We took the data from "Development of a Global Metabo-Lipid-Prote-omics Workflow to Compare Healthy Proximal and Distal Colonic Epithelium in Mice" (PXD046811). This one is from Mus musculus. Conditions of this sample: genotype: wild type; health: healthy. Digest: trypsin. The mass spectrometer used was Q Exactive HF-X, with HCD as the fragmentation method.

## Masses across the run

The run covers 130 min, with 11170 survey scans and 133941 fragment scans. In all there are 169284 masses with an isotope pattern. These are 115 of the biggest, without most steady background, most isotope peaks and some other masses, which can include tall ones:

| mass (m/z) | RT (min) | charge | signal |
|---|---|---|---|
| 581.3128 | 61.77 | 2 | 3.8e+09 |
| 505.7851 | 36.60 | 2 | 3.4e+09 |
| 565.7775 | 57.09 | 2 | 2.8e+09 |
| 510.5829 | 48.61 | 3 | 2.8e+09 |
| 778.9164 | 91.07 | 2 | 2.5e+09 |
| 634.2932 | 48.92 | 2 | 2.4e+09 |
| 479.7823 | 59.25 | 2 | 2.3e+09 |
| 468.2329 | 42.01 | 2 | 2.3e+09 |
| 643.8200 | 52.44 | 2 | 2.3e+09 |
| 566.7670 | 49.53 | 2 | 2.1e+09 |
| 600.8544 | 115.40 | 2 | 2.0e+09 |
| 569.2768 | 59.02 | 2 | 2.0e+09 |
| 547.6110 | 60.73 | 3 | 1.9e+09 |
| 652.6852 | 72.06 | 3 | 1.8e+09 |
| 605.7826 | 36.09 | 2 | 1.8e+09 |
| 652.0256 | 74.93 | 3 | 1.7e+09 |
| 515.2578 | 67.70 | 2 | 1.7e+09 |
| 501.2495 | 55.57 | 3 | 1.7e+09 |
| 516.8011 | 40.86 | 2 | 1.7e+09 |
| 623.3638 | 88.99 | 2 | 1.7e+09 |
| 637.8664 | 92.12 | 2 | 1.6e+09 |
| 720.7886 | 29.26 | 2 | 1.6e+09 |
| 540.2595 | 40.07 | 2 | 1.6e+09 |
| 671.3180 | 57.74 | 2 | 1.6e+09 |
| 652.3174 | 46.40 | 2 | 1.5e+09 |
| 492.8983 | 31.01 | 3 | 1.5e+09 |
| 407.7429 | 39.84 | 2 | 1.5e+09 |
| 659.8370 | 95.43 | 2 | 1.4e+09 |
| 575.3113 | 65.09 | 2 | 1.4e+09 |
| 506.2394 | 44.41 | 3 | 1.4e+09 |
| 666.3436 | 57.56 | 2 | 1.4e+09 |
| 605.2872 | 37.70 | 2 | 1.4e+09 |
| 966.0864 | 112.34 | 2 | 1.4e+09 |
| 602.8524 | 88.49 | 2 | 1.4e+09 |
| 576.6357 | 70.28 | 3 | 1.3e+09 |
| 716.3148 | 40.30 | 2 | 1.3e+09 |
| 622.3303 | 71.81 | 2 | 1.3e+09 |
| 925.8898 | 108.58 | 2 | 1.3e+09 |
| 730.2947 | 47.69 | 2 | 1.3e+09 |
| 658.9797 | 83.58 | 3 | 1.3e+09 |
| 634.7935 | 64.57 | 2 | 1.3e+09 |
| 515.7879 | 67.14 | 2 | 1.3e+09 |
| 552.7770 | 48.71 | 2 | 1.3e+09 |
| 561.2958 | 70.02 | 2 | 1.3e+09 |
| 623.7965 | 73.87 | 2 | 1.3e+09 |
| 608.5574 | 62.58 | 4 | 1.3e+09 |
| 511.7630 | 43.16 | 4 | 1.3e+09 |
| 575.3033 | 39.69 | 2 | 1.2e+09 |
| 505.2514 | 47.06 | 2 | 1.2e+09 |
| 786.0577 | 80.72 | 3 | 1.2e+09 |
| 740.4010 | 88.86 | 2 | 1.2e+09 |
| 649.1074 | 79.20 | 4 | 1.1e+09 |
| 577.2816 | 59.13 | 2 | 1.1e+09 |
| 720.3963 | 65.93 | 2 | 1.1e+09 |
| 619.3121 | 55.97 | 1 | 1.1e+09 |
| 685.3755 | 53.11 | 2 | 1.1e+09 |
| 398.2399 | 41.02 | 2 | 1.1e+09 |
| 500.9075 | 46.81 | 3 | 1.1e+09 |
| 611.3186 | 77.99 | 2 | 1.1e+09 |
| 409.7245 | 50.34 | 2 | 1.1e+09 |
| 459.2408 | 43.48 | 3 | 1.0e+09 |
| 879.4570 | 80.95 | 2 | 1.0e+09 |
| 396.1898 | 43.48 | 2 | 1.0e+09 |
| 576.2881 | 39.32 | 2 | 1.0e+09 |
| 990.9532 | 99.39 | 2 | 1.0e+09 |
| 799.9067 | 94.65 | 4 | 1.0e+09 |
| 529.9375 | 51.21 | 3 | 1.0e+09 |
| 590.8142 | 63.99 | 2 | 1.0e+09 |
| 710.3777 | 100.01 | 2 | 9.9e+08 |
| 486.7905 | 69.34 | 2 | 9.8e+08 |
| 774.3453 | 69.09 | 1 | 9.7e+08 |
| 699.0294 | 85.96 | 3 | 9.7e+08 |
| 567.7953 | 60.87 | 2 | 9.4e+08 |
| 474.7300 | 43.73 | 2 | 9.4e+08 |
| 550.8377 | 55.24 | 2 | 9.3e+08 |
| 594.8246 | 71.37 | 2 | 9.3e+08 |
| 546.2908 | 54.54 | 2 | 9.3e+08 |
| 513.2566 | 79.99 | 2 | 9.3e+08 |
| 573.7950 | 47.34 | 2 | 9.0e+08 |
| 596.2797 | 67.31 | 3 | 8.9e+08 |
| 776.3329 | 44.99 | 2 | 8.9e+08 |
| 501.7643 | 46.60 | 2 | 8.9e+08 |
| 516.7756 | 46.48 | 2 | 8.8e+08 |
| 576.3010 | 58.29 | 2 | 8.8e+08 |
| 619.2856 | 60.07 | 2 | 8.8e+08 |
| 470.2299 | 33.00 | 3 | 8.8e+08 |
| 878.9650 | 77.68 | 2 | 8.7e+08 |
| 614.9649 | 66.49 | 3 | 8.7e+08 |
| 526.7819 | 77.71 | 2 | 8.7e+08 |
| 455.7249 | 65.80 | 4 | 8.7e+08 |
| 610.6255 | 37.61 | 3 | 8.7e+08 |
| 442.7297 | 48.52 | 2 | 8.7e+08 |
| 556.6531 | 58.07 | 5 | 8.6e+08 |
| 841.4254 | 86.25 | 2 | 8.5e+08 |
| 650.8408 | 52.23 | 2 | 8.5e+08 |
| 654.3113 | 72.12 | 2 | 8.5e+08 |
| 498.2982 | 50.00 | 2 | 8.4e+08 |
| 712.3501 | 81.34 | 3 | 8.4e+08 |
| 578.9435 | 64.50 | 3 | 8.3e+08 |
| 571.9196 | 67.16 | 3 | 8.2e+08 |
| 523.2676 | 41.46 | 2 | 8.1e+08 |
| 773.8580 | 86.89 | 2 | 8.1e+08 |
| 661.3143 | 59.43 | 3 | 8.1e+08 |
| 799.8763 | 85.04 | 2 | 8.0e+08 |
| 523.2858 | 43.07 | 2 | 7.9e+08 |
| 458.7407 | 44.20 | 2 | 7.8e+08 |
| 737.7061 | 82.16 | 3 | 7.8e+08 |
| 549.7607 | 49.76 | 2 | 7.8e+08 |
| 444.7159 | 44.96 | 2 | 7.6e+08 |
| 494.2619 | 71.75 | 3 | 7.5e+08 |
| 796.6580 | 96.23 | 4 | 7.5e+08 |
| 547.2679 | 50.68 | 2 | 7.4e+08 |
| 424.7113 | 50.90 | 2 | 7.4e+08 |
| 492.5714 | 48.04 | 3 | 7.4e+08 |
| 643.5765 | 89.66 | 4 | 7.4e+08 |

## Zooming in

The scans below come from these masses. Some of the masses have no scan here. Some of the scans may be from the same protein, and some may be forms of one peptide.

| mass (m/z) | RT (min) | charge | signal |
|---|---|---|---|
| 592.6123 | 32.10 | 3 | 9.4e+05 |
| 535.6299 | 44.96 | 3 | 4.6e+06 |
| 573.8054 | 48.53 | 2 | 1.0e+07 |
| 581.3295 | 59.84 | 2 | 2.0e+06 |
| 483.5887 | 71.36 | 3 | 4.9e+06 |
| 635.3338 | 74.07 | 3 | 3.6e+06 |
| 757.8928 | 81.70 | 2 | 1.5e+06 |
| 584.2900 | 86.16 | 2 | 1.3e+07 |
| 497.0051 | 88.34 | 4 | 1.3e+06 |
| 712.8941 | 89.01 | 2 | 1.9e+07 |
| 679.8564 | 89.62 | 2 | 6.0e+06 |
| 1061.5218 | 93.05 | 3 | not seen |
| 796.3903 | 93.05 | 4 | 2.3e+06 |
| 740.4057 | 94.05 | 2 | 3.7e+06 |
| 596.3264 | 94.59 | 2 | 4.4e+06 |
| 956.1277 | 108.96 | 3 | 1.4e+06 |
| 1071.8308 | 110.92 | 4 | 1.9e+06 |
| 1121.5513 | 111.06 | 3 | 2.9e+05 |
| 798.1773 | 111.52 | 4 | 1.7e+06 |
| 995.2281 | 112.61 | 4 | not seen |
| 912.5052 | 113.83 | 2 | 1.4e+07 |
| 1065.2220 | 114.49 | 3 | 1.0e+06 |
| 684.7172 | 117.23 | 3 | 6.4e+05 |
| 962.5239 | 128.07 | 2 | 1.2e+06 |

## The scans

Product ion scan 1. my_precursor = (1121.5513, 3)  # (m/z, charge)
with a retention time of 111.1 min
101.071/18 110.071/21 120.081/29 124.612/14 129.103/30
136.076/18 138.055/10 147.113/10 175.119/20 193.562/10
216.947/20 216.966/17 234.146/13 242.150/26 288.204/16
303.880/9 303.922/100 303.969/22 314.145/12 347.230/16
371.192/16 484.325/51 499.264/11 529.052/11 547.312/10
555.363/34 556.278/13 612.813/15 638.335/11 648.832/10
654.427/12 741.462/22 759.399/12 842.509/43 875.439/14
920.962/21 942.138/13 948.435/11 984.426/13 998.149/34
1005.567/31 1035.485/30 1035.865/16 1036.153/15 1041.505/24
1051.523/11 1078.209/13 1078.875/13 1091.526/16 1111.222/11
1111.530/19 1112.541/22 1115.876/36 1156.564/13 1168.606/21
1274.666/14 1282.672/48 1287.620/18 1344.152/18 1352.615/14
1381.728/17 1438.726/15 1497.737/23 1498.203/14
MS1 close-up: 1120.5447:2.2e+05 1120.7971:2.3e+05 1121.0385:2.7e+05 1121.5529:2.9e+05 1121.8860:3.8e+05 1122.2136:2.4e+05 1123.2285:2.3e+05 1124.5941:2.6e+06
Marked peaks:
- 101.07: immonium Q
- 110.07: immonium H
- 120.08: immonium F
- 129.10: y1-H2O
- 136.08: immonium Y
- 147.11: y1
- 234.15: y2
- 242.15: b2
- 347.23: y3
- 371.19: b3
- 547.31: y5
- 1051.52: b9
- 1115.88: parent-NH3^3
- 1156.56: y19^2
- 1287.62: y21^2
- 1344.15: y22^2
Match: IQEPAHLDFMC[Carbamidomethyl]LQNEVYKQTEQLAELSK, 0.90
Source protein: Gasdermin-C2 (Gsdmc2, Q2KHK6)
Further peaks fit a co-eluting peptide: GKNQAFIEMNTEEAANTMVNYYTSVAPVLR, 3+, precursor 1121.21. Ions: y1 175.12, y2 288.20, y4 484.33, b5 499.26, y5 555.36, y6 654.43, y7 741.46, y8 842.51, y9 1005.57, y11 1282.67

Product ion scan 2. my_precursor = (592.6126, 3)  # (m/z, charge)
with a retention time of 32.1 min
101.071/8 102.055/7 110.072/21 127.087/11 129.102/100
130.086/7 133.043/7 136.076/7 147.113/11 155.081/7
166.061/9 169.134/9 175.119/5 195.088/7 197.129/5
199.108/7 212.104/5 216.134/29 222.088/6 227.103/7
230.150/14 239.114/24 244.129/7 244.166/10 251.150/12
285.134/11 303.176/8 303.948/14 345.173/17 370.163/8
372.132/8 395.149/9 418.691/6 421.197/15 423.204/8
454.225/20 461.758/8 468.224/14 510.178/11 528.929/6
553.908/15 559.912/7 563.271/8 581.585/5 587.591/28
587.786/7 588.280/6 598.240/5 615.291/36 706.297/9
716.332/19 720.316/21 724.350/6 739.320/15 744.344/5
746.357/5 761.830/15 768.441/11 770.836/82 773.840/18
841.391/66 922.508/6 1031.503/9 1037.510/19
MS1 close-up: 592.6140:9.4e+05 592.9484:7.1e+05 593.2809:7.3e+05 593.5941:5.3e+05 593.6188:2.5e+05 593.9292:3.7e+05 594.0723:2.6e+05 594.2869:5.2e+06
Marked peaks:
- 102.06: immonium E
- 110.07: immonium H
- 129.10: y1-H2O
- 130.09: y1-NH3
- 133.04: immonium C(cam)
- 147.11: y1
- 230.15: b2
- 244.17: y2
- 345.17: b3
- 370.16: b6^2
- 372.13: internal PC[Carbamidomethyl]N
- 395.15: internal PC[Carbamidomethyl]H
- 418.69: b7^2
- 421.20: y7^2
- 468.22: b8^2
- 510.18: internal DPC[Carbamidomethyl]H
- 587.79: y10^2
- 615.29: y5
- 716.33: y12^2
- 739.32: b6
- 744.34: y6
- 773.84: y13^2
- 841.39: y7
- 1037.51: y9
Match: TKDPC[Carbamidomethyl]HPVPEPC[Carbamidomethyl]NPK, 0.99
Source protein: Cornifin-A (Sprr1a, Q62266)

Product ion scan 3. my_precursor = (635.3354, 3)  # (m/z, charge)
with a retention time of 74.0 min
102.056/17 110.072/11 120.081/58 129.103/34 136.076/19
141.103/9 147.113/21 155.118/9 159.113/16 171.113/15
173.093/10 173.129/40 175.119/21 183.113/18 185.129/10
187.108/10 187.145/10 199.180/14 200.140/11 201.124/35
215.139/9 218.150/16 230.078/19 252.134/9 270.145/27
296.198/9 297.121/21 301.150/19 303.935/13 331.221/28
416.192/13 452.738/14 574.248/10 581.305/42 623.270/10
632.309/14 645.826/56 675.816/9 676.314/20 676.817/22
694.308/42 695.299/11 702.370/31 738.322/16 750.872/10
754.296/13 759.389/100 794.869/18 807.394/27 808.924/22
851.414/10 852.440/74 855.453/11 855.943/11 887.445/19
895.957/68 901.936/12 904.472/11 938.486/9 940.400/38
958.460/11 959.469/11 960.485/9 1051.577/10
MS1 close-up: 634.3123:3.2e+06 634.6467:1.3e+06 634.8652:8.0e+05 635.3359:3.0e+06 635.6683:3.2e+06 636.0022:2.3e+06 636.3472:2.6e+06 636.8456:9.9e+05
Marked peaks:
- 102.06: immonium E
- 136.08: immonium Y
- 159.11: internal SV-CO
- 171.11: internal AV
- 173.13: a2
- 175.12: y1
- 183.11: b2-H2O
- 187.11: internal SV
- 201.12: b2
- 270.15: b3-H2O
- 301.15: internal SVN
- 331.22: y2
- 452.74: y7^2
- 574.25: internal PYPTD
- 581.31: y10^2
- 645.83: y11^2
- 702.37: y12^2
- 750.87: y13-NH3^2
- 759.39: y13^2
- 808.92: y14^2
- 852.44: y15^2
- 887.45: y7-NH3
- 895.96: y16^2
- 904.47: y7
Match: LSSVNLESAVPYPTDRR, 0.99
Source protein: Laminin subunit alpha-2 (Lama2, Q60675)

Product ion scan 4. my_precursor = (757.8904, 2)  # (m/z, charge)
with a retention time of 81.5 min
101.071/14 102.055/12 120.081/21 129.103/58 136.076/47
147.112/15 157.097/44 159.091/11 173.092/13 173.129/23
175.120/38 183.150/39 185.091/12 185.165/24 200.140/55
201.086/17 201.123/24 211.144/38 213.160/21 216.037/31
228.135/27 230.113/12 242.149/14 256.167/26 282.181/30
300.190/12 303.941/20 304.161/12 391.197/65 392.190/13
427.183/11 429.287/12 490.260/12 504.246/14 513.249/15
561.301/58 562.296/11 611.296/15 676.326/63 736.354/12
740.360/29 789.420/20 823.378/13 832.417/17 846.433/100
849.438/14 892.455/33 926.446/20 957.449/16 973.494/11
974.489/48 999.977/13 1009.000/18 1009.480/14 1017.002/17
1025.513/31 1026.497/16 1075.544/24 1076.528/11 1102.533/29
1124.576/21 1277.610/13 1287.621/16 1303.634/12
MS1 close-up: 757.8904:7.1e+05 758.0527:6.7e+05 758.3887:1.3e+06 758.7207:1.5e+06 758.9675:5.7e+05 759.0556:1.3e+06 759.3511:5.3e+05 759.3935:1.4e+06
Marked peaks:
- 102.06: immonium E
- 129.10: y1-H2O
- 136.08: immonium Y
- 147.11: y1
- 200.14: a2
- 228.14: b2
- 282.18: internal VVT-H2O
- 300.19: internal VVT
- 391.20: b3
- 490.26: b4
- 504.25: y9-H2O^2
- 926.45: y8
- 1025.51: y9
- 1124.58: y10
- 1287.62: y11
Match: NLYVVTEAYEVSK, 0.90
Source protein: Gasdermin-C2 (Gsdmc2, Q2KHK6) (or a close relative)

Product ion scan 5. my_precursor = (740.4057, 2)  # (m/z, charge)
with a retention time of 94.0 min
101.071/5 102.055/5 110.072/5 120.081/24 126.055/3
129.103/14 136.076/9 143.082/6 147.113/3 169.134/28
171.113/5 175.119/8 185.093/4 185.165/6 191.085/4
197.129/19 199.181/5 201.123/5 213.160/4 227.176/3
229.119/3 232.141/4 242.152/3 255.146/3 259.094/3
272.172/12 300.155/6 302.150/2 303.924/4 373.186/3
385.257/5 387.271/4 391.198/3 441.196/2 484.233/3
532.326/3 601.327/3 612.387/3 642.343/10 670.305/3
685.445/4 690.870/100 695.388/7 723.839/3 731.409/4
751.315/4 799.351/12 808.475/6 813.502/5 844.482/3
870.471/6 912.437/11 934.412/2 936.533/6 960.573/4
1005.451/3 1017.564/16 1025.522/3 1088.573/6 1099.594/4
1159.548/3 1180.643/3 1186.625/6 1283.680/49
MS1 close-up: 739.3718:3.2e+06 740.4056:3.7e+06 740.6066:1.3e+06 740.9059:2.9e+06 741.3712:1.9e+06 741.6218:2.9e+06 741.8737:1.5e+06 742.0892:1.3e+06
Marked peaks:
- 101.07: immonium Q
- 120.08: immonium F
- 136.08: immonium Y
- 169.13: a2
- 175.12: y1
- 185.09: internal PS
- 197.13: b2
- 242.15: internal QL
- 255.15: y2-NH3
- 272.17: y2
- 385.26: y3
- 532.33: y4
- 642.34: y10^2
- 690.87: y11^2
- 695.39: y5
- 808.48: y6
- 936.53: y7
- 1099.59: y8
- 1186.63: y9
- 1283.68: y10
Match: VPPSYQLYFIPR, 0.90
Source protein: Cytochrome P450 2C55 (Cyp2c55, Q9D816)

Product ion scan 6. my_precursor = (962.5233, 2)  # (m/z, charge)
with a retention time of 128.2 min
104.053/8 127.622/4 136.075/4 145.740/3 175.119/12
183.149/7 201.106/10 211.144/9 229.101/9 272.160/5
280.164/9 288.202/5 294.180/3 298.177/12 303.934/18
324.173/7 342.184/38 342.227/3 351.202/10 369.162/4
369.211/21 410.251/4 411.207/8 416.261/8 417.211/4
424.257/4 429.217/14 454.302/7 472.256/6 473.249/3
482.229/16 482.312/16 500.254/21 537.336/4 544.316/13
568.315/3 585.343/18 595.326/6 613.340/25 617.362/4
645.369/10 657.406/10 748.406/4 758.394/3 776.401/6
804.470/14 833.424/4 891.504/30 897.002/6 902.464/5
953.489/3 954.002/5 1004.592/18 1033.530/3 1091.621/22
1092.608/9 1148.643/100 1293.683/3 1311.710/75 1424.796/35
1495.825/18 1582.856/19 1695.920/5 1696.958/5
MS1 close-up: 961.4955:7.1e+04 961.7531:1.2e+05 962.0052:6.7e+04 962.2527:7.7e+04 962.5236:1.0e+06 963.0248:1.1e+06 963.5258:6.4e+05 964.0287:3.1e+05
Marked peaks:
- 104.05: immonium M
- 136.08: immonium Y
- 175.12: y1
- 183.15: internal PL-CO
- 201.11: a2
- 211.14: internal PL
- 229.10: b2
- 272.16: internal LSA
- 280.16: internal PLS-H2O
- 288.20: y2
- 298.18: internal PLS
- 324.17: b3-H2O
- 342.18: b3
- 369.21: internal PLSA
- 411.21: b4-H2O
- 416.26: y3
- 429.22: b4
- 472.26: a5
- 500.25: b5
- 544.32: y4
- 585.34: a6
- 595.33: b6-H2O
- 613.34: b6
- 657.41: y5
- 748.41: a7
- 758.39: b7-H2O
- 776.40: b7
- 804.47: y6
- 833.42: b8
- 891.50: y7
- 897.00: y16^2
- 954.00: parent-NH3^2
- 1004.59: y8
- 1033.53: b10
- 1091.62: y9
- 1148.64: y10
- 1293.68: y11-H2O
- 1311.71: y11
- 1424.80: y12
- 1495.83: y13
- 1582.86: y14
- 1695.92: y15
Match: MPLSALYGSLSFLQQLR, 0.99
Source protein: Gasdermin-C2 (Gsdmc2, Q2KHK6)

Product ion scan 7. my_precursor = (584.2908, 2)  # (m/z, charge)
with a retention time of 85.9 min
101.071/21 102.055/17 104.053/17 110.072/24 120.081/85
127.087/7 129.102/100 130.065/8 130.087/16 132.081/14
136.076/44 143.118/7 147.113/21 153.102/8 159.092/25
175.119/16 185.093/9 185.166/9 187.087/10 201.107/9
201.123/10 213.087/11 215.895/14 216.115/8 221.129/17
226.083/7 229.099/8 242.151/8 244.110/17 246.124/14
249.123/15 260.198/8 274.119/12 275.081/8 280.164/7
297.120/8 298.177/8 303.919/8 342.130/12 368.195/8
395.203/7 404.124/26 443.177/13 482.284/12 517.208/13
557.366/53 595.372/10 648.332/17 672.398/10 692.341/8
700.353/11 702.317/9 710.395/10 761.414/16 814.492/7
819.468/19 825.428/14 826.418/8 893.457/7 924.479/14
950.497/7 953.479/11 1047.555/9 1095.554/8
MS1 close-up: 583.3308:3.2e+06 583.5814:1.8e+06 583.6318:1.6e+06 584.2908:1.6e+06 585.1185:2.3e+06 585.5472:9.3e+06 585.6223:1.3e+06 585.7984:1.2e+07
Marked peaks:
- 136.08: immonium Y
- 159.09: immonium W
- 175.12: y1
- 216.12: a2
- 244.11: b2
- 648.33: y6
- 761.41: y7
- 924.48: y8
Match: GWYLTDLSGR, 0.90
Source protein: Laminin subunit alpha-2 (Lama2, Q60675)
Further peaks fit a co-eluting peptide: MKPDETPMFDPSLLK, 3+, precursor 583.63. Ions: y1 147.11, y2 260.20, y5 557.37, y6 672.40, b6 702.32, y8 950.50, y9 1047.56

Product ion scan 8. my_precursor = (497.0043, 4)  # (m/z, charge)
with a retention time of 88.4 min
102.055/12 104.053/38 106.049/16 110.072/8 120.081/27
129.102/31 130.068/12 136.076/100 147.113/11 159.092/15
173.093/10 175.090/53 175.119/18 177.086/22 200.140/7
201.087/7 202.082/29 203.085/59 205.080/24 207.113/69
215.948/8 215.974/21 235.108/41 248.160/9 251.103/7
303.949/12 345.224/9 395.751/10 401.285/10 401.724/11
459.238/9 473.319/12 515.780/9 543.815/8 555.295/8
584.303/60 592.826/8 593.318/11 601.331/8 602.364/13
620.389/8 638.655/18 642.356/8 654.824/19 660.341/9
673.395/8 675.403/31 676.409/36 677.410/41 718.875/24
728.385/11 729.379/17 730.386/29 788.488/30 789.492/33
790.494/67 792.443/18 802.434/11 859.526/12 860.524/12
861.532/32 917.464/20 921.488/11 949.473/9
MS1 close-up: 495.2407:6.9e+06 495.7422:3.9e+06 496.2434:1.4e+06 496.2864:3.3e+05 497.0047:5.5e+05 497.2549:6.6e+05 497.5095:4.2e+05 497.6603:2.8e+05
Marked peaks:
- 102.06: immonium E
- 136.08: immonium Y
- 175.12: y1
- 207.11: a2
- 235.11: b2
- 345.22: y3
- 401.72: y7^2
- 459.24: y8^2
- 473.32: y4
- 515.78: y9^2
- 555.30: y14^3
- 584.30: y15^3
- 602.36: y5
- 638.66: y16^3
- 654.82: y11^2
- 660.34: b6-NH3
- 673.40: y6
- 718.88: y12^2
- 802.43: y7
- 917.46: y8
Match: AYSNIKDYIDEAEKVAR, 0.99
Source protein: Laminin subunit alpha-2 (Lama2, Q60675)

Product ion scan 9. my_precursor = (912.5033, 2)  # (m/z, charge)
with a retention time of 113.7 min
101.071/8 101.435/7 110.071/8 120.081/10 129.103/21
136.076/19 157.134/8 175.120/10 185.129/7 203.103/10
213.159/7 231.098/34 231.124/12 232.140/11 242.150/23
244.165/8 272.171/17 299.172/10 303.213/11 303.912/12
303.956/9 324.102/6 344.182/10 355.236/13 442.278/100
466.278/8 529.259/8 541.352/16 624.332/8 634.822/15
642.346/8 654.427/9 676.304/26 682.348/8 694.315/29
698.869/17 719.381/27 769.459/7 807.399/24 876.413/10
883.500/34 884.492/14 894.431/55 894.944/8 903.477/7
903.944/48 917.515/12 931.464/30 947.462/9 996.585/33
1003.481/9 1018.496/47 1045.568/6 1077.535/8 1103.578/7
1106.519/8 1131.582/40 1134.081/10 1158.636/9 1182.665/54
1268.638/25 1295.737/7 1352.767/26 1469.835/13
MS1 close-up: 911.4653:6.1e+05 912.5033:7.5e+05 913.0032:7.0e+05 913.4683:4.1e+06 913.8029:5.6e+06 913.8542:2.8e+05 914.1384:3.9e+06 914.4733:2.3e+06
Marked peaks:
- 101.07: immonium Q
- 175.12: y1
- 203.10: a2
- 231.10: b2
- 232.14: y2
- 299.17: internal LQG
- 344.18: b3
- 442.28: y4
- 529.26: b5
- 541.35: y5
- 624.33: b6-H2O
- 642.35: b6
- 654.43: y6
- 769.46: y7
- 883.50: y8
- 996.59: y9
- 1182.67: y10
- 1295.74: y11
- 1352.77: y12
Match: TELQGLWINDIVPIGR, 0.99
Source protein: Gasdermin-C2 (Gsdmc2, Q2KHK6)

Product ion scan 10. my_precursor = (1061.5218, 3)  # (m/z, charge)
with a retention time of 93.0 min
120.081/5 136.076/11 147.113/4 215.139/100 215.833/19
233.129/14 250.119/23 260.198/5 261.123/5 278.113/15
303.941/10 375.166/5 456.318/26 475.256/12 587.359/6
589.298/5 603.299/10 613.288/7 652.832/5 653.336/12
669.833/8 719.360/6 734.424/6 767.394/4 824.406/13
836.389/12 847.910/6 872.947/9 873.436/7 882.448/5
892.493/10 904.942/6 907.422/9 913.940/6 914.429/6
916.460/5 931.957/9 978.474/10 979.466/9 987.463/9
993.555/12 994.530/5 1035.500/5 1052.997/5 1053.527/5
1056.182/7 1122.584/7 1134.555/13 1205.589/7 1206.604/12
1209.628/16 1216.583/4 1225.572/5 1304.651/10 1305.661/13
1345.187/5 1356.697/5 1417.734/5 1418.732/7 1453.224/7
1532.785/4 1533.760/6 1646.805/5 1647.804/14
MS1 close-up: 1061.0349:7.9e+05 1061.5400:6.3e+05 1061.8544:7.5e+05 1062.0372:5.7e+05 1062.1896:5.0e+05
Marked peaks:
- 120.08: immonium F
- 136.08: immonium Y
- 147.11: y1
- 250.12: a2
- 260.20: y2
- 278.11: b2
- 456.32: y4
- 587.36: y5
- 613.29: b11^2
- 669.83: b12^2
- 719.36: b13^2
- 734.42: y6
- 847.91: b16-H2O^2
- 873.44: y16^2
- 892.49: y8
- 904.94: b17-H2O^2
- 913.94: b17^2
- 914.43: y17-NH3^2
- 978.47: b18-H2O^2
- 987.46: b9
- 993.56: y9
- 1122.58: y10
- 1209.63: y11
- 1225.57: b11
- 1345.19: y25^2
- 1356.70: y12
- 1453.22: y27^2
Match: NYSEGLSVHTHIVSTSNFSETSAFMPVLK, 0.99
Source protein: Protein transport protein Sec31A (Sec31a, Q3UPL0)
Further peaks fit a co-eluting peptide: AVEHADGGVAAGVAVLDNPYPV, 2+, precursor 1061.03. Ions: y2 215.14, y4 475.26, y5 589.30, b9 836.39, b13 1134.56, b14 1205.59

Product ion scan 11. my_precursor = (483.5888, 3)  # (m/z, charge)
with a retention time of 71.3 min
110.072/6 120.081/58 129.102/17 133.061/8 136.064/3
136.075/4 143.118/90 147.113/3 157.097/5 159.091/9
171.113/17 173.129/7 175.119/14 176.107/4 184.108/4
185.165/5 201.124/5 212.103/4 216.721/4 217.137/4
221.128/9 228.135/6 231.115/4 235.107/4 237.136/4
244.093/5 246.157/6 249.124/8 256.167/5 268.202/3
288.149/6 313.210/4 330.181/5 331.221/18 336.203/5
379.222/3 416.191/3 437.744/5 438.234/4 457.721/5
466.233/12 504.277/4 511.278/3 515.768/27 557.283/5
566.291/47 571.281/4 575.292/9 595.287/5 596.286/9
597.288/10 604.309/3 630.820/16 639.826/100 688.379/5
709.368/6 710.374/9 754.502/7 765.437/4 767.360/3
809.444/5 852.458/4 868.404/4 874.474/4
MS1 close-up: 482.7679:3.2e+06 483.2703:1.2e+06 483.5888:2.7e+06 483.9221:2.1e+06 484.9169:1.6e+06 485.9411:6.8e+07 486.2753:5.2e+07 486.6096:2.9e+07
Marked peaks:
- 120.08: immonium F
- 143.12: a2
- 171.11: b2
- 173.13: internal TV-CO
- 175.12: y1
- 201.12: internal TV
- 221.13: internal FT-CO
- 228.14: internal VQ
- 231.12: internal FT-H2O
- 249.12: internal FT
- 288.15: y4^2
- 313.21: y2-H2O
- 331.22: y2
- 457.72: y7-NH3^2
- 466.23: y7^2
- 515.77: y8^2
- 557.28: y4-H2O
- 566.29: y9^2
- 575.29: y4
- 630.82: y10-H2O^2
- 639.83: y10^2
- 874.47: b8
Match: GIFTVQIDEDRR, 0.99
Source protein: Laminin subunit alpha-2 (Lama2, Q60675)

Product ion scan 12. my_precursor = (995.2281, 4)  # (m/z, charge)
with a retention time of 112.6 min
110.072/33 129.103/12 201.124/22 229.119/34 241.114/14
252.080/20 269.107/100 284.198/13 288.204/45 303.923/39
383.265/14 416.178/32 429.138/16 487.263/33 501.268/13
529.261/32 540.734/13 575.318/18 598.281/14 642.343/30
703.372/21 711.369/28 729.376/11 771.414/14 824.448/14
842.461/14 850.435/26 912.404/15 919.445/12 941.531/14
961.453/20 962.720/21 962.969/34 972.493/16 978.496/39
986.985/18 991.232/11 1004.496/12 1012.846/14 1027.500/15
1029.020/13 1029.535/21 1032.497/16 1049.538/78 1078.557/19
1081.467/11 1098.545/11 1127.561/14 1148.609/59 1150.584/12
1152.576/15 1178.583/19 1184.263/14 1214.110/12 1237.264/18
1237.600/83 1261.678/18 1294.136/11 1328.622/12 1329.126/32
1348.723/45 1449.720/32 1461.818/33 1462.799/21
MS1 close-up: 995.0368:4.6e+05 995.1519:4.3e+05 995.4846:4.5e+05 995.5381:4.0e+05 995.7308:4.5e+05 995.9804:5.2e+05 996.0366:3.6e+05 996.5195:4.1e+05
Marked peaks:
- 110.07: immonium H
- 241.11: a2
- 269.11: b2
- 284.20: internal VLA
- 288.20: y2
- 429.14: b3
- 540.73: b9^2
- 771.41: y12^2
- 972.49: y16^2
- 1029.02: y17^2
- 1078.56: y18^2
- 1237.26: y32^3
- 1294.14: y22^2
- 1449.72: y25^2
Match: MHC[Carbamidomethyl]SGLAWHPDVATQMVLASEDDRLPVIQMWDLR, 0.90
Source protein: Protein transport protein Sec31A (Sec31a, Q3UPL0)
Further peaks fit a co-eluting peptide: ASEQILSLVAQFQNNSKL, 2+, precursor 995.54. Ions: b4 416.18, b5 529.26, b6 642.34, y6 703.37, b7 729.38, b8 842.46, y7 850.44, b9 941.53, y8 978.50, y9 1049.54, y10 1148.61, y11 1261.68, y12 1348.72

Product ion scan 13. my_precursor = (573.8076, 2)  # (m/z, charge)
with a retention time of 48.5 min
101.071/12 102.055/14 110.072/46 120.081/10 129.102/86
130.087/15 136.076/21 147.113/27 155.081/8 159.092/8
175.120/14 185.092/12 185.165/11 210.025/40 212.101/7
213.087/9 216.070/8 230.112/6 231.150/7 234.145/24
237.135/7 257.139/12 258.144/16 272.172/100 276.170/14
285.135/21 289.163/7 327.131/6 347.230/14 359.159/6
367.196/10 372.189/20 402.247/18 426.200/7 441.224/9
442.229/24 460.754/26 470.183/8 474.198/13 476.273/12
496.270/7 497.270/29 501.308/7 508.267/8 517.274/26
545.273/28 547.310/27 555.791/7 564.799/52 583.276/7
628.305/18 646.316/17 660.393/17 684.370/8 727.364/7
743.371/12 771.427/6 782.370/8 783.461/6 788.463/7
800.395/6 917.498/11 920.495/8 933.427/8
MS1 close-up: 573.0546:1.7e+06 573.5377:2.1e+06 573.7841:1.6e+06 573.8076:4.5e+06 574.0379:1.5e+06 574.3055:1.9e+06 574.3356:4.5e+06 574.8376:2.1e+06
Compared with scan 1, this peptide measures about 2216.03 Da lighter. Shared peaks include that scan's y1, y2, y3 and y5.
Marked peaks:
- 101.07: a1
- 102.06: immonium E
- 129.10: y1-H2O
- 130.09: y1-NH3
- 147.11: y1
- 212.10: b2-H2O
- 213.09: b2-NH3
- 230.11: b2
- 234.15: y2
- 347.23: y3
- 359.16: b3
- 442.23: internal EQLA
- 470.18: b4-NH3
- 476.27: y4
- 547.31: y5
- 564.80: parent-H2O^2
- 583.28: b5-NH3
- 660.39: y6
- 771.43: y7-NH3
- 782.37: b7-H2O
- 917.50: y8
Match: QTEQLAELSK, 0.90
Source protein: Gasdermin-C2 (Gsdmc2, Q2KHK6)

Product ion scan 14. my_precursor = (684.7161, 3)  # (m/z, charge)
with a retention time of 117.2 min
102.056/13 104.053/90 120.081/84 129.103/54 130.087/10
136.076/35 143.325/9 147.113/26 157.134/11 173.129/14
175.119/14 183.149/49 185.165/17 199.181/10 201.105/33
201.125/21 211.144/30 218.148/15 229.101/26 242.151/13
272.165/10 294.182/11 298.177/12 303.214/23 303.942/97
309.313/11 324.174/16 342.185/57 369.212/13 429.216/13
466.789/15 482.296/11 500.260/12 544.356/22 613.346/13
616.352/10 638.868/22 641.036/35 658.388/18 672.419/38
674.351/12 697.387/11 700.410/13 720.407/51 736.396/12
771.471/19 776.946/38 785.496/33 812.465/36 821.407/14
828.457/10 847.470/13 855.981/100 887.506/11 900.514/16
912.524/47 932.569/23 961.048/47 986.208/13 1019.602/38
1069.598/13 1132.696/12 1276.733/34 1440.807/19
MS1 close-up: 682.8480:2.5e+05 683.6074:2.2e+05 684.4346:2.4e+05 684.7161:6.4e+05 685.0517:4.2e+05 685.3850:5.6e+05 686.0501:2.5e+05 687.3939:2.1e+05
Relative to scan 6, this peptide measures about 128.09 Da heavier. Shared peaks include scan 6's b2, b3, b4, b5 and b6. Shifted by that mass: scan 6's y1 to 303.21 (y2 here), y3 to 544.36 (y4 here), y4 to 672.42 (y5 here), y5 to 785.50 (y6 here), y6 to 932.57 (y7 here).
Marked peaks:
- 104.05: immonium M
- 120.08: immonium F
- 129.10: y1-H2O
- 130.09: y1-NH3
- 136.08: immonium Y
- 147.11: y1
- 173.13: internal LS-CO
- 183.15: internal PL-CO
- 201.11: a2
- 201.13: internal LS
- 211.14: internal PL
- 229.10: b2
- 242.15: internal LQ
- 298.18: internal PLS
- 303.21: y2
- 324.17: b3-H2O
- 342.19: b3
- 369.21: internal PLSA
- 429.22: b4
- 466.79: y7^2
- 482.30: internal PLSAL
- 500.26: b5
- 544.36: y4
- 613.35: b6
- 638.87: y11^2
- 641.04: y17^3
- 672.42: y5
- 720.41: y12^2
- 776.95: y13^2
- 785.50: y6
- 812.47: y14^2
- 847.47: y15-NH3^2
- 855.98: y15^2
- 912.52: y16^2
- 932.57: y7
- 961.05: y17^2
- 1019.60: y8
- 1132.70: y9
- 1276.73: y11
Match: MPLSALYGSLSFLQQLRK, 0.99
Source protein: Gasdermin-C2 (Gsdmc2, Q2KHK6)

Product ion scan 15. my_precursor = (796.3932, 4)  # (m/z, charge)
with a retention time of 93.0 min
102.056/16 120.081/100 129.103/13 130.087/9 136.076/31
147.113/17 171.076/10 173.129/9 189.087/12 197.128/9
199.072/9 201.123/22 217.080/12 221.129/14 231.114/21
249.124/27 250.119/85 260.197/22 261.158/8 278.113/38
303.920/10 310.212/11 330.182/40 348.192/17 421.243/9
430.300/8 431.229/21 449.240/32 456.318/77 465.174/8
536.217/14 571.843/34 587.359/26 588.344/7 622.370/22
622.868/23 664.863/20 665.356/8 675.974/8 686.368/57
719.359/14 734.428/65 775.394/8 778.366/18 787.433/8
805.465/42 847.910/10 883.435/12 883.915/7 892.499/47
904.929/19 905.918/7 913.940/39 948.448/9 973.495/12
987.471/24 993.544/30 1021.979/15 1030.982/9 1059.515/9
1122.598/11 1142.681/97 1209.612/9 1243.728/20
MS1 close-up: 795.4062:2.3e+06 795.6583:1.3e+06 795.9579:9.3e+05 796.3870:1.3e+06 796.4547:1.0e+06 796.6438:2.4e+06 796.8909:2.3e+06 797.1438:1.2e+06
Same neutral mass as scan 10, in a different charge state and at about the same time. Shared peaks include that scan's y1, y2, y4, y5, y6, y8, y9 and y11.
Marked peaks:
- 102.06: immonium E
- 120.08: immonium F
- 129.10: y1-H2O
- 130.09: y1-NH3
- 136.08: immonium Y
- 147.11: y1
- 171.08: internal ST-H2O
- 173.13: internal LS-CO
- 189.09: internal ST
- 197.13: internal PV
- 199.07: internal SE-H2O
- 201.12: internal LS
- 217.08: internal SE
- 250.12: a2
- 260.20: y2
- 278.11: b2
- 310.21: internal PVL
- 456.32: y4
- 587.36: y5
- 719.36: b13^2
- 734.43: y6
- 805.47: y7
- 847.91: b16-H2O^2
- 892.50: y8
- 904.93: b17-H2O^2
- 913.94: b17^2
- 993.54: y9
- 1021.98: b19-H2O^2
- 1030.98: b19^2
- 1209.61: y11
Match: NYSEGLSVHTHIVSTSNFSETSAFMPVLK, 0.98
Source protein: Protein transport protein Sec31A (Sec31a, Q3UPL0)

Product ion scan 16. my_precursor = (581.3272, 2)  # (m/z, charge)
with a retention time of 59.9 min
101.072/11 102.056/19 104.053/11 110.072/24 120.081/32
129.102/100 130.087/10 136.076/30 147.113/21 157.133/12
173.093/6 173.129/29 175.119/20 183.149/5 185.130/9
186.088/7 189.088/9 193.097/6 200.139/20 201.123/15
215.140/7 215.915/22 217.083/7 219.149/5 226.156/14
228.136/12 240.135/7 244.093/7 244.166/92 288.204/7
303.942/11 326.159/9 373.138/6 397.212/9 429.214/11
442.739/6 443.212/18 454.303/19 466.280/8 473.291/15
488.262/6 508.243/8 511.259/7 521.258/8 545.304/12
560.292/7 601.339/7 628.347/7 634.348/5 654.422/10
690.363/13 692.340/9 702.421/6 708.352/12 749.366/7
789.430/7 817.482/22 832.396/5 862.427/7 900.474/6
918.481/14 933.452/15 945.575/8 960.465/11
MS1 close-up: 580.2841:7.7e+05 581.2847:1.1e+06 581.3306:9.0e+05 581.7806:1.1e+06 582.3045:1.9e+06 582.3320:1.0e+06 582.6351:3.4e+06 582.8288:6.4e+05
Marked peaks:
- 102.06: immonium E
- 129.10: y1-H2O
- 130.09: y1-NH3
- 136.08: immonium Y
- 147.11: y1
- 189.09: a2
- 217.08: b2
- 226.16: y2-H2O
- 244.17: y2
- 454.30: y4
- 473.29: y8^2
- 508.24: b4
- 654.42: y6
- 708.35: b6
- 817.48: y7
- 900.47: b8-H2O
- 918.48: b8
- 945.58: y8
Match: SEKYSIPIPK, 0.99
Source protein: Gasdermin-C2 (Gsdmc2, Q2KHK6) (or a close relative)

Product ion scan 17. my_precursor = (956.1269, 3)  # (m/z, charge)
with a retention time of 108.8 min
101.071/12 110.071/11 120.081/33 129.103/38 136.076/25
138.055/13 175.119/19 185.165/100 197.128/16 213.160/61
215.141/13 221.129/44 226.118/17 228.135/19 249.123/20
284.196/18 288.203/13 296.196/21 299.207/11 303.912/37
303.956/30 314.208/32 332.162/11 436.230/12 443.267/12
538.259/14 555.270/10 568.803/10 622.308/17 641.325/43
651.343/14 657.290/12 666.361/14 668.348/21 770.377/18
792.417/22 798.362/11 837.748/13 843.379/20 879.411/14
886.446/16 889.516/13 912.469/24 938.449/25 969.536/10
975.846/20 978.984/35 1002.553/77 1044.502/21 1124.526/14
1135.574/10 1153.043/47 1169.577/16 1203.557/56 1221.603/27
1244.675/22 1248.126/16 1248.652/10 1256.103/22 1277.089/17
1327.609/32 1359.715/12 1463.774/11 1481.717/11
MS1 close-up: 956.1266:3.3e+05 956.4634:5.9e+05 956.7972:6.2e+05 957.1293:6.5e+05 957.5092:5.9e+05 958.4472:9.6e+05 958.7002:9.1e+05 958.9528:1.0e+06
Marked peaks:
- 120.08: immonium F
- 136.08: immonium Y
- 175.12: y1
- 185.17: a2
- 197.13: internal IT-H2O
- 213.16: b2
- 215.14: internal IT
- 221.13: internal TF-CO
- 249.12: internal TF
- 284.20: internal IGL
- 296.20: b3-H2O
- 314.21: b3
- 436.23: y3
- 443.27: b4-H2O
- 622.31: y4
- 792.42: y6
- 978.98: y16^2
- 1002.55: y8
- 1044.50: y17^2
- 1124.53: y18^2
- 1153.04: y19^2
- 1203.56: y20^2
- 1277.09: y21^2
- 1327.61: y22^2
- 1359.72: y11
Match: VITFTGC[Carbamidomethyl]MGETYFDNKPIGLWNFR, 0.99
Source protein: Laminin subunit alpha-2 (Lama2, Q60675)

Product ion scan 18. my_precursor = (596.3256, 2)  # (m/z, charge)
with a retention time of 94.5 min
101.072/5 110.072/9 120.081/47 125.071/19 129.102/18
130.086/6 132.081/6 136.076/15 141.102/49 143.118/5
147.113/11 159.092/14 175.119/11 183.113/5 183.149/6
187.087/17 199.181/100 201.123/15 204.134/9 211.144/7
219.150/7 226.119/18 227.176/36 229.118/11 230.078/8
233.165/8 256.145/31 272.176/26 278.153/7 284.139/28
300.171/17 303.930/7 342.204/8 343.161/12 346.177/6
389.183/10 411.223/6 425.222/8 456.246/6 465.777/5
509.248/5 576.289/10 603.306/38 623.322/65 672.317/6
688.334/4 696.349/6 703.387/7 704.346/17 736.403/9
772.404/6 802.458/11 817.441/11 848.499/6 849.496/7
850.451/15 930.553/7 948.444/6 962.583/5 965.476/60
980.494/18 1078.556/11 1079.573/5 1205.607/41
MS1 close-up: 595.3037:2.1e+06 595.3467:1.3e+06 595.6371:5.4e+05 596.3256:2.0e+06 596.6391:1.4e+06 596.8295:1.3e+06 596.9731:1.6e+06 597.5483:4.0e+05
Marked peaks:
- 120.08: immonium F
- 129.10: y1-H2O
- 130.09: y1-NH3
- 147.11: y1
- 199.18: a2
- 227.18: b2
- 278.15: y2
- 342.20: b3
- 343.16: internal LDN
- 346.18: internal PTF
- 425.22: y3
- 456.25: b4
- 509.25: y4-NH3
- 623.32: y5
- 736.40: y6
- 850.45: y7
- 948.44: y8-NH3
- 965.48: y8
- 1078.56: y9
Match: LLDNLPTFMK, 0.99
Source protein: Gasdermin-C2 (Gsdmc2, Q2KHK6)

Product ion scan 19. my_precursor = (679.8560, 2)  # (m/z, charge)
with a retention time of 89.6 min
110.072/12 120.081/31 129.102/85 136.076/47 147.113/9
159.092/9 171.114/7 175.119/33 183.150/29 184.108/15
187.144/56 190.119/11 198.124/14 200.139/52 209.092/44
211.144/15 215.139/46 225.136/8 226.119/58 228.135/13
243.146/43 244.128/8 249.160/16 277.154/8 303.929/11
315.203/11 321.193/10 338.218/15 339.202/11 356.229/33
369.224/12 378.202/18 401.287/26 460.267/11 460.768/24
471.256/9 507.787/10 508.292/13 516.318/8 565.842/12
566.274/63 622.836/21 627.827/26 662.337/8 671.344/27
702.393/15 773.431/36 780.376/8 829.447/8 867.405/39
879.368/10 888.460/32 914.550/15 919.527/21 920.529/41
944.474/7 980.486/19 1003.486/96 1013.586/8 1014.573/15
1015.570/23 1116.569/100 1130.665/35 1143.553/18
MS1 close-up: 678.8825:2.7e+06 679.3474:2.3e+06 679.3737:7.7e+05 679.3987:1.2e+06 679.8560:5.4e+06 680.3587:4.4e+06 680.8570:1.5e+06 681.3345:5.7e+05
Marked peaks:
- 159.09: immonium W
- 175.12: y1
- 225.14: b2-H2O
- 226.12: b2-NH3
- 243.15: b2
- 338.22: b3-H2O
- 339.20: b3-NH3
- 356.23: b3
- 401.29: y3
- 471.26: b4
- 516.32: y4
- 622.84: y10^2
- 671.34: parent-NH3^2
- 702.39: y5
- 773.43: y6
- 888.46: y7
- 1003.49: y8
- 1116.57: y9
Match: NKLDDAWDLLR, 0.99
Source protein: Laminin subunit alpha-2 (Lama2, Q60675)

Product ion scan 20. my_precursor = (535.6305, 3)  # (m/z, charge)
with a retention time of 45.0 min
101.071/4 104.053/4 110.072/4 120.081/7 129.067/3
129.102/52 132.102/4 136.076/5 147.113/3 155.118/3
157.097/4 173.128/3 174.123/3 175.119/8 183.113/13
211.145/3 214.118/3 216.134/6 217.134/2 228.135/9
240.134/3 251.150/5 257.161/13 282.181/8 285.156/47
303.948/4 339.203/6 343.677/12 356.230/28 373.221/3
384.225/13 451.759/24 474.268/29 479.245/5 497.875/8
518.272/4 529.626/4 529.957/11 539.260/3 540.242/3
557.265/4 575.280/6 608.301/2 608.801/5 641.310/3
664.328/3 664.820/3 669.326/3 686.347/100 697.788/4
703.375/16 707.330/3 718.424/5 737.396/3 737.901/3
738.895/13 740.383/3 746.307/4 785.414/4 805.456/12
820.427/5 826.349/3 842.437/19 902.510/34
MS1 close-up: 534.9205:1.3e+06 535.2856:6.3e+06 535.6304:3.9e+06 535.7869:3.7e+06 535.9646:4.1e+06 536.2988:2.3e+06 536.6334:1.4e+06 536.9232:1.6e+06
Marked peaks:
- 132.10: y1
- 136.08: immonium Y
- 183.11: b2-NH3
- 216.13: internal SK
- 343.68: b7-NH3^2
- 451.76: y8^2
- 529.63: parent-H2O^3
- 529.96: parent-NH3^3
- 557.27: b6-H2O
- 575.28: b6
- 686.35: b7-NH3
- 703.38: b7
- 718.42: y6
- 737.40: b14^2
- 737.90: b14^2 iso1
- 738.90: y14^2
- 805.46: y7
- 902.51: y8
Match: KANSSSKPSLRPGYI, 0.90
Source protein: Gasdermin-C2 (Gsdmc2, Q2KHK6)

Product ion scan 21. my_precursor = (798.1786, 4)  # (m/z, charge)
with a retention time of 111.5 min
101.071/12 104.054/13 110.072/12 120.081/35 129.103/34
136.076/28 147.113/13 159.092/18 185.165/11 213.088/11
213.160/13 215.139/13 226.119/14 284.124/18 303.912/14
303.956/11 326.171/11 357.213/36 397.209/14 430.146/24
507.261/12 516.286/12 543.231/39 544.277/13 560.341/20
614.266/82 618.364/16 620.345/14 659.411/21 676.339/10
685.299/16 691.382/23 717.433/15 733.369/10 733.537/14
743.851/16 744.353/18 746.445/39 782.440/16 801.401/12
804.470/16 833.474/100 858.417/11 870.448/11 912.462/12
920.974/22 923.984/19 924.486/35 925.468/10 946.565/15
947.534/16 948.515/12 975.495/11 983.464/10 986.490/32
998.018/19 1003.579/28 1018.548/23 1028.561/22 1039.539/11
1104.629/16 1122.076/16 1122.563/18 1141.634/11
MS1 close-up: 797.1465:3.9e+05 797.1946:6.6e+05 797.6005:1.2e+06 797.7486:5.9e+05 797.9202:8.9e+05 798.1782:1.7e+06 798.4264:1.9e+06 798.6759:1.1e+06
Marked peaks:
- 104.05: immonium M
- 129.10: y1-H2O
- 136.08: immonium Y
- 147.11: y1
- 215.14: y4-NH3^2
- 226.12: b2-NH3
- 560.34: y5
- 618.36: b5
- 659.41: y6
- 717.43: b6
- 746.45: y7
- 833.47: y8
- 870.45: b15^2
- 912.46: b16-NH3^2
- 920.97: b16^2
- 946.57: y9
- 947.53: b8
- 986.49: b17^2
- 1003.58: y10
- 1018.55: b9
- 1104.63: y11
- 1122.08: b20^2
Match: KNLYVVTEAYEVSKDTMLTGLSSVNLSVK with an M+1 precursor, 0.99
Source protein: Gasdermin-C2 (Gsdmc2, Q2KHK6)

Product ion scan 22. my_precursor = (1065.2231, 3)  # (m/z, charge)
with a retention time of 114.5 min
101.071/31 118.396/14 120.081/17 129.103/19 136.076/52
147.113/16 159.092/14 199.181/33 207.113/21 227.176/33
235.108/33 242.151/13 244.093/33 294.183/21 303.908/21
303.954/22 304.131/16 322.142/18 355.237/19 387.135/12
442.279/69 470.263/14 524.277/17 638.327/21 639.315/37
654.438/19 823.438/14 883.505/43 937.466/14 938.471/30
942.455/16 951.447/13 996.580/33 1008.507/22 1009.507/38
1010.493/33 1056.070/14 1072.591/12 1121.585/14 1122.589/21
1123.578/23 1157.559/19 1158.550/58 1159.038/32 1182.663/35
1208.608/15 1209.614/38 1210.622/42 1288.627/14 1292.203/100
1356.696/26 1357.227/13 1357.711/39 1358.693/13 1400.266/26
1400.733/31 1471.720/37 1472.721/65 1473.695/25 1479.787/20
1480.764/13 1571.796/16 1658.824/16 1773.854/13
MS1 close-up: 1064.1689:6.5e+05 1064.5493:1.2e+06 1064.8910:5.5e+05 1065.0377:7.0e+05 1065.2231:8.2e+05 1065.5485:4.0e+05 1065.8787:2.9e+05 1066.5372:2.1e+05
Marked peaks:
- 101.07: immonium Q
- 136.08: immonium Y
- 159.09: immonium W
- 207.11: a2
- 235.11: b2
- 304.13: b3-H2O
- 322.14: b3
- 442.28: y4
- 654.44: y6
- 883.51: y8
- 996.58: y9
- 1182.66: y10
- 1292.20: y22^2
- 1480.76: b26^2
Match: YASASEPTEIYRTELQGLWINDIVPIGR with an M+2 precursor, 0.50 or YASASEPTEIYRTELQ[Deamidated]GLWINDIVPIGR with an M+1 precursor, 0.40
The 1 Da shift has two readings: isotope or deamidation.
Source protein: Gasdermin-C2 (Gsdmc2, Q2KHK6)

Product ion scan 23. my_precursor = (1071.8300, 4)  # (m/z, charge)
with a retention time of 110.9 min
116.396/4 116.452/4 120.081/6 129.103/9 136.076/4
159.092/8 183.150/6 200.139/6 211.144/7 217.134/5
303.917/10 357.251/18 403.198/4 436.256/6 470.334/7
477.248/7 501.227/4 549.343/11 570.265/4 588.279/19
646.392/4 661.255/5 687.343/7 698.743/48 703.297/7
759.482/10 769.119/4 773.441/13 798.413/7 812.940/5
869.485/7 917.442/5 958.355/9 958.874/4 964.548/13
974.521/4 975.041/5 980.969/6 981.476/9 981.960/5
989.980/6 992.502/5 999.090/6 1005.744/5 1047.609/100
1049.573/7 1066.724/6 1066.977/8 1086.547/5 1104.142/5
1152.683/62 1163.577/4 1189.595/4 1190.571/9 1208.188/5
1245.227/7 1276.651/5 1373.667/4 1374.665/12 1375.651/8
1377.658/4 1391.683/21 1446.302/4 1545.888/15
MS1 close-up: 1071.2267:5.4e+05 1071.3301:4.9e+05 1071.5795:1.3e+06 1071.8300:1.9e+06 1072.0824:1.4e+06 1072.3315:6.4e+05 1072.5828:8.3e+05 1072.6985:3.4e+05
Marked peaks:
- 120.08: immonium F
- 129.10: y1-H2O
- 183.15: internal PL-CO
- 200.14: a2
- 211.14: internal PL
- 357.25: y3
- 403.20: internal PFGT
- 436.26: internal QPLP
- 470.33: y4
- 549.34: internal PPLQI
- 588.28: internal PFGTGQ
- 646.39: internal PLPPLQ
- 687.34: b13-H2O^2
- 698.74: y19^3
- 773.44: y14^2
- 917.44: b18-NH3^2
- 964.55: y27^3
- 980.97: b19-H2O^2
- 981.48: b19-NH3^2
- 989.98: b19^2
- 992.50: b9
- 999.09: y18^2
- 1047.61: y19^2
- 1086.55: b21-NH3^2
- 1104.14: y20^2
- 1152.68: y21^2
- 1163.58: b11
- 1208.19: y22-NH3^2
- 1245.23: y23^2
- 1276.65: b12
- 1373.67: b13-H2O
- 1374.67: b13-NH3
- 1391.68: b13
- 1446.30: y27^2
- 1545.89: y14
Match: QVDKLSSSFGNLDPFGTGQPLPPLQIPQQSAQHSIVLPLK with an M+2 precursor, 0.90
Source protein: Protein transport protein Sec31A (Sec31a, Q3UPL0)

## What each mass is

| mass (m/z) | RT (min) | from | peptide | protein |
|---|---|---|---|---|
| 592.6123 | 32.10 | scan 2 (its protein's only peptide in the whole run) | TKDPC[Carbamidomethyl]HPVPEPC[Carbamidomethyl]NPK | Sprr1a (rests on one peptide) |
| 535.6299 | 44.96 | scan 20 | KANSSSKPSLRPGYI | Gsdmc2 |
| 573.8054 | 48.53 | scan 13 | QTEQLAELSK | Gsdmc2 |
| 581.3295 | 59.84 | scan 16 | SEKYSIPIPK | Gsdmc2 (or a close relative) |
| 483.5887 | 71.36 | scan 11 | GIFTVQIDEDRR | Lama2 |
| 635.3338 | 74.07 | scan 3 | LSSVNLESAVPYPTDRR | Lama2 |
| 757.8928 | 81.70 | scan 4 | NLYVVTEAYEVSK | Gsdmc2 (or a close relative) |
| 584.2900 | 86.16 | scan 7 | GWYLTDLSGR | Lama2 |
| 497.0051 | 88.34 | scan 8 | AYSNIKDYIDEAEKVAR | Lama2 |
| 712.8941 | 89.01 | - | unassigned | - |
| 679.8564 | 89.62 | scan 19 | NKLDDAWDLLR | Lama2 |
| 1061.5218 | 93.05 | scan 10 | NYSEGLSVHTHIVSTSNFSETSAFMPVLK | Sec31a |
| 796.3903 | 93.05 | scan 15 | NYSEGLSVHTHIVSTSNFSETSAFMPVLK | Sec31a |
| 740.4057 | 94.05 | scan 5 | VPPSYQLYFIPR | Cyp2c55 |
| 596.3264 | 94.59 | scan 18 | LLDNLPTFMK | Gsdmc2 |
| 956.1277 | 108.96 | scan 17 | VITFTGC[Carbamidomethyl]MGETYFDNKPIGLWNFR | Lama2 |
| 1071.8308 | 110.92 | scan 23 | QVDKLSSSFGNLDPFGTGQPLPPLQIPQQSAQHSIVLPLK with an M+2 precursor | Sec31a |
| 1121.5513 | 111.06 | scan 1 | IQEPAHLDFMC[Carbamidomethyl]LQNEVYKQTEQLAELSK | Gsdmc2 |
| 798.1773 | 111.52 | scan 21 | KNLYVVTEAYEVSKDTMLTGLSSVNLSVK with an M+1 precursor | Gsdmc2 |
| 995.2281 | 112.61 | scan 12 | MHC[Carbamidomethyl]SGLAWHPDVATQMVLASEDDRLPVIQMWDLR | Sec31a |
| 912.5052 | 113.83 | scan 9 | TELQGLWINDIVPIGR | Gsdmc2 |
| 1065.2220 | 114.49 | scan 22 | YASASEPTEIYRTELQGLWINDIVPIGR with an M+2 precursor (uncertain) | Gsdmc2 |
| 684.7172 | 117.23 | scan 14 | MPLSALYGSLSFLQQLRK | Gsdmc2 |
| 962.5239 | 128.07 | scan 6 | MPLSALYGSLSFLQQLR | Gsdmc2 |

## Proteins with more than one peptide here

- Scans 1, 4, 6, 9, 13, 14, 16, 18, 20, 21 and 22: 11 peptides of Gasdermin-C2 (Gsdmc2, Q2KHK6). These scans cover residues 131-140, 147-175, 191-200, 237-292 and 449-480 of its 480 residues. 2 of the peptides could also come from a close relative.
- Scans 3, 7, 8, 11, 17 and 19: 6 peptides of Laminin subunit alpha-2 (Lama2, Q60675). These scans cover residues 538-547, 696-712, 1777-1787, 1923-1939, 2292-2315 and 2629-2640 of its 3118 residues.
- Scans 10, 12, 15 and 23: 3 peptides of Protein transport protein Sec31A (Sec31a, Q3UPL0). These scans cover residues 214-247, 345-384 and 1191-1219 of its 1230 residues.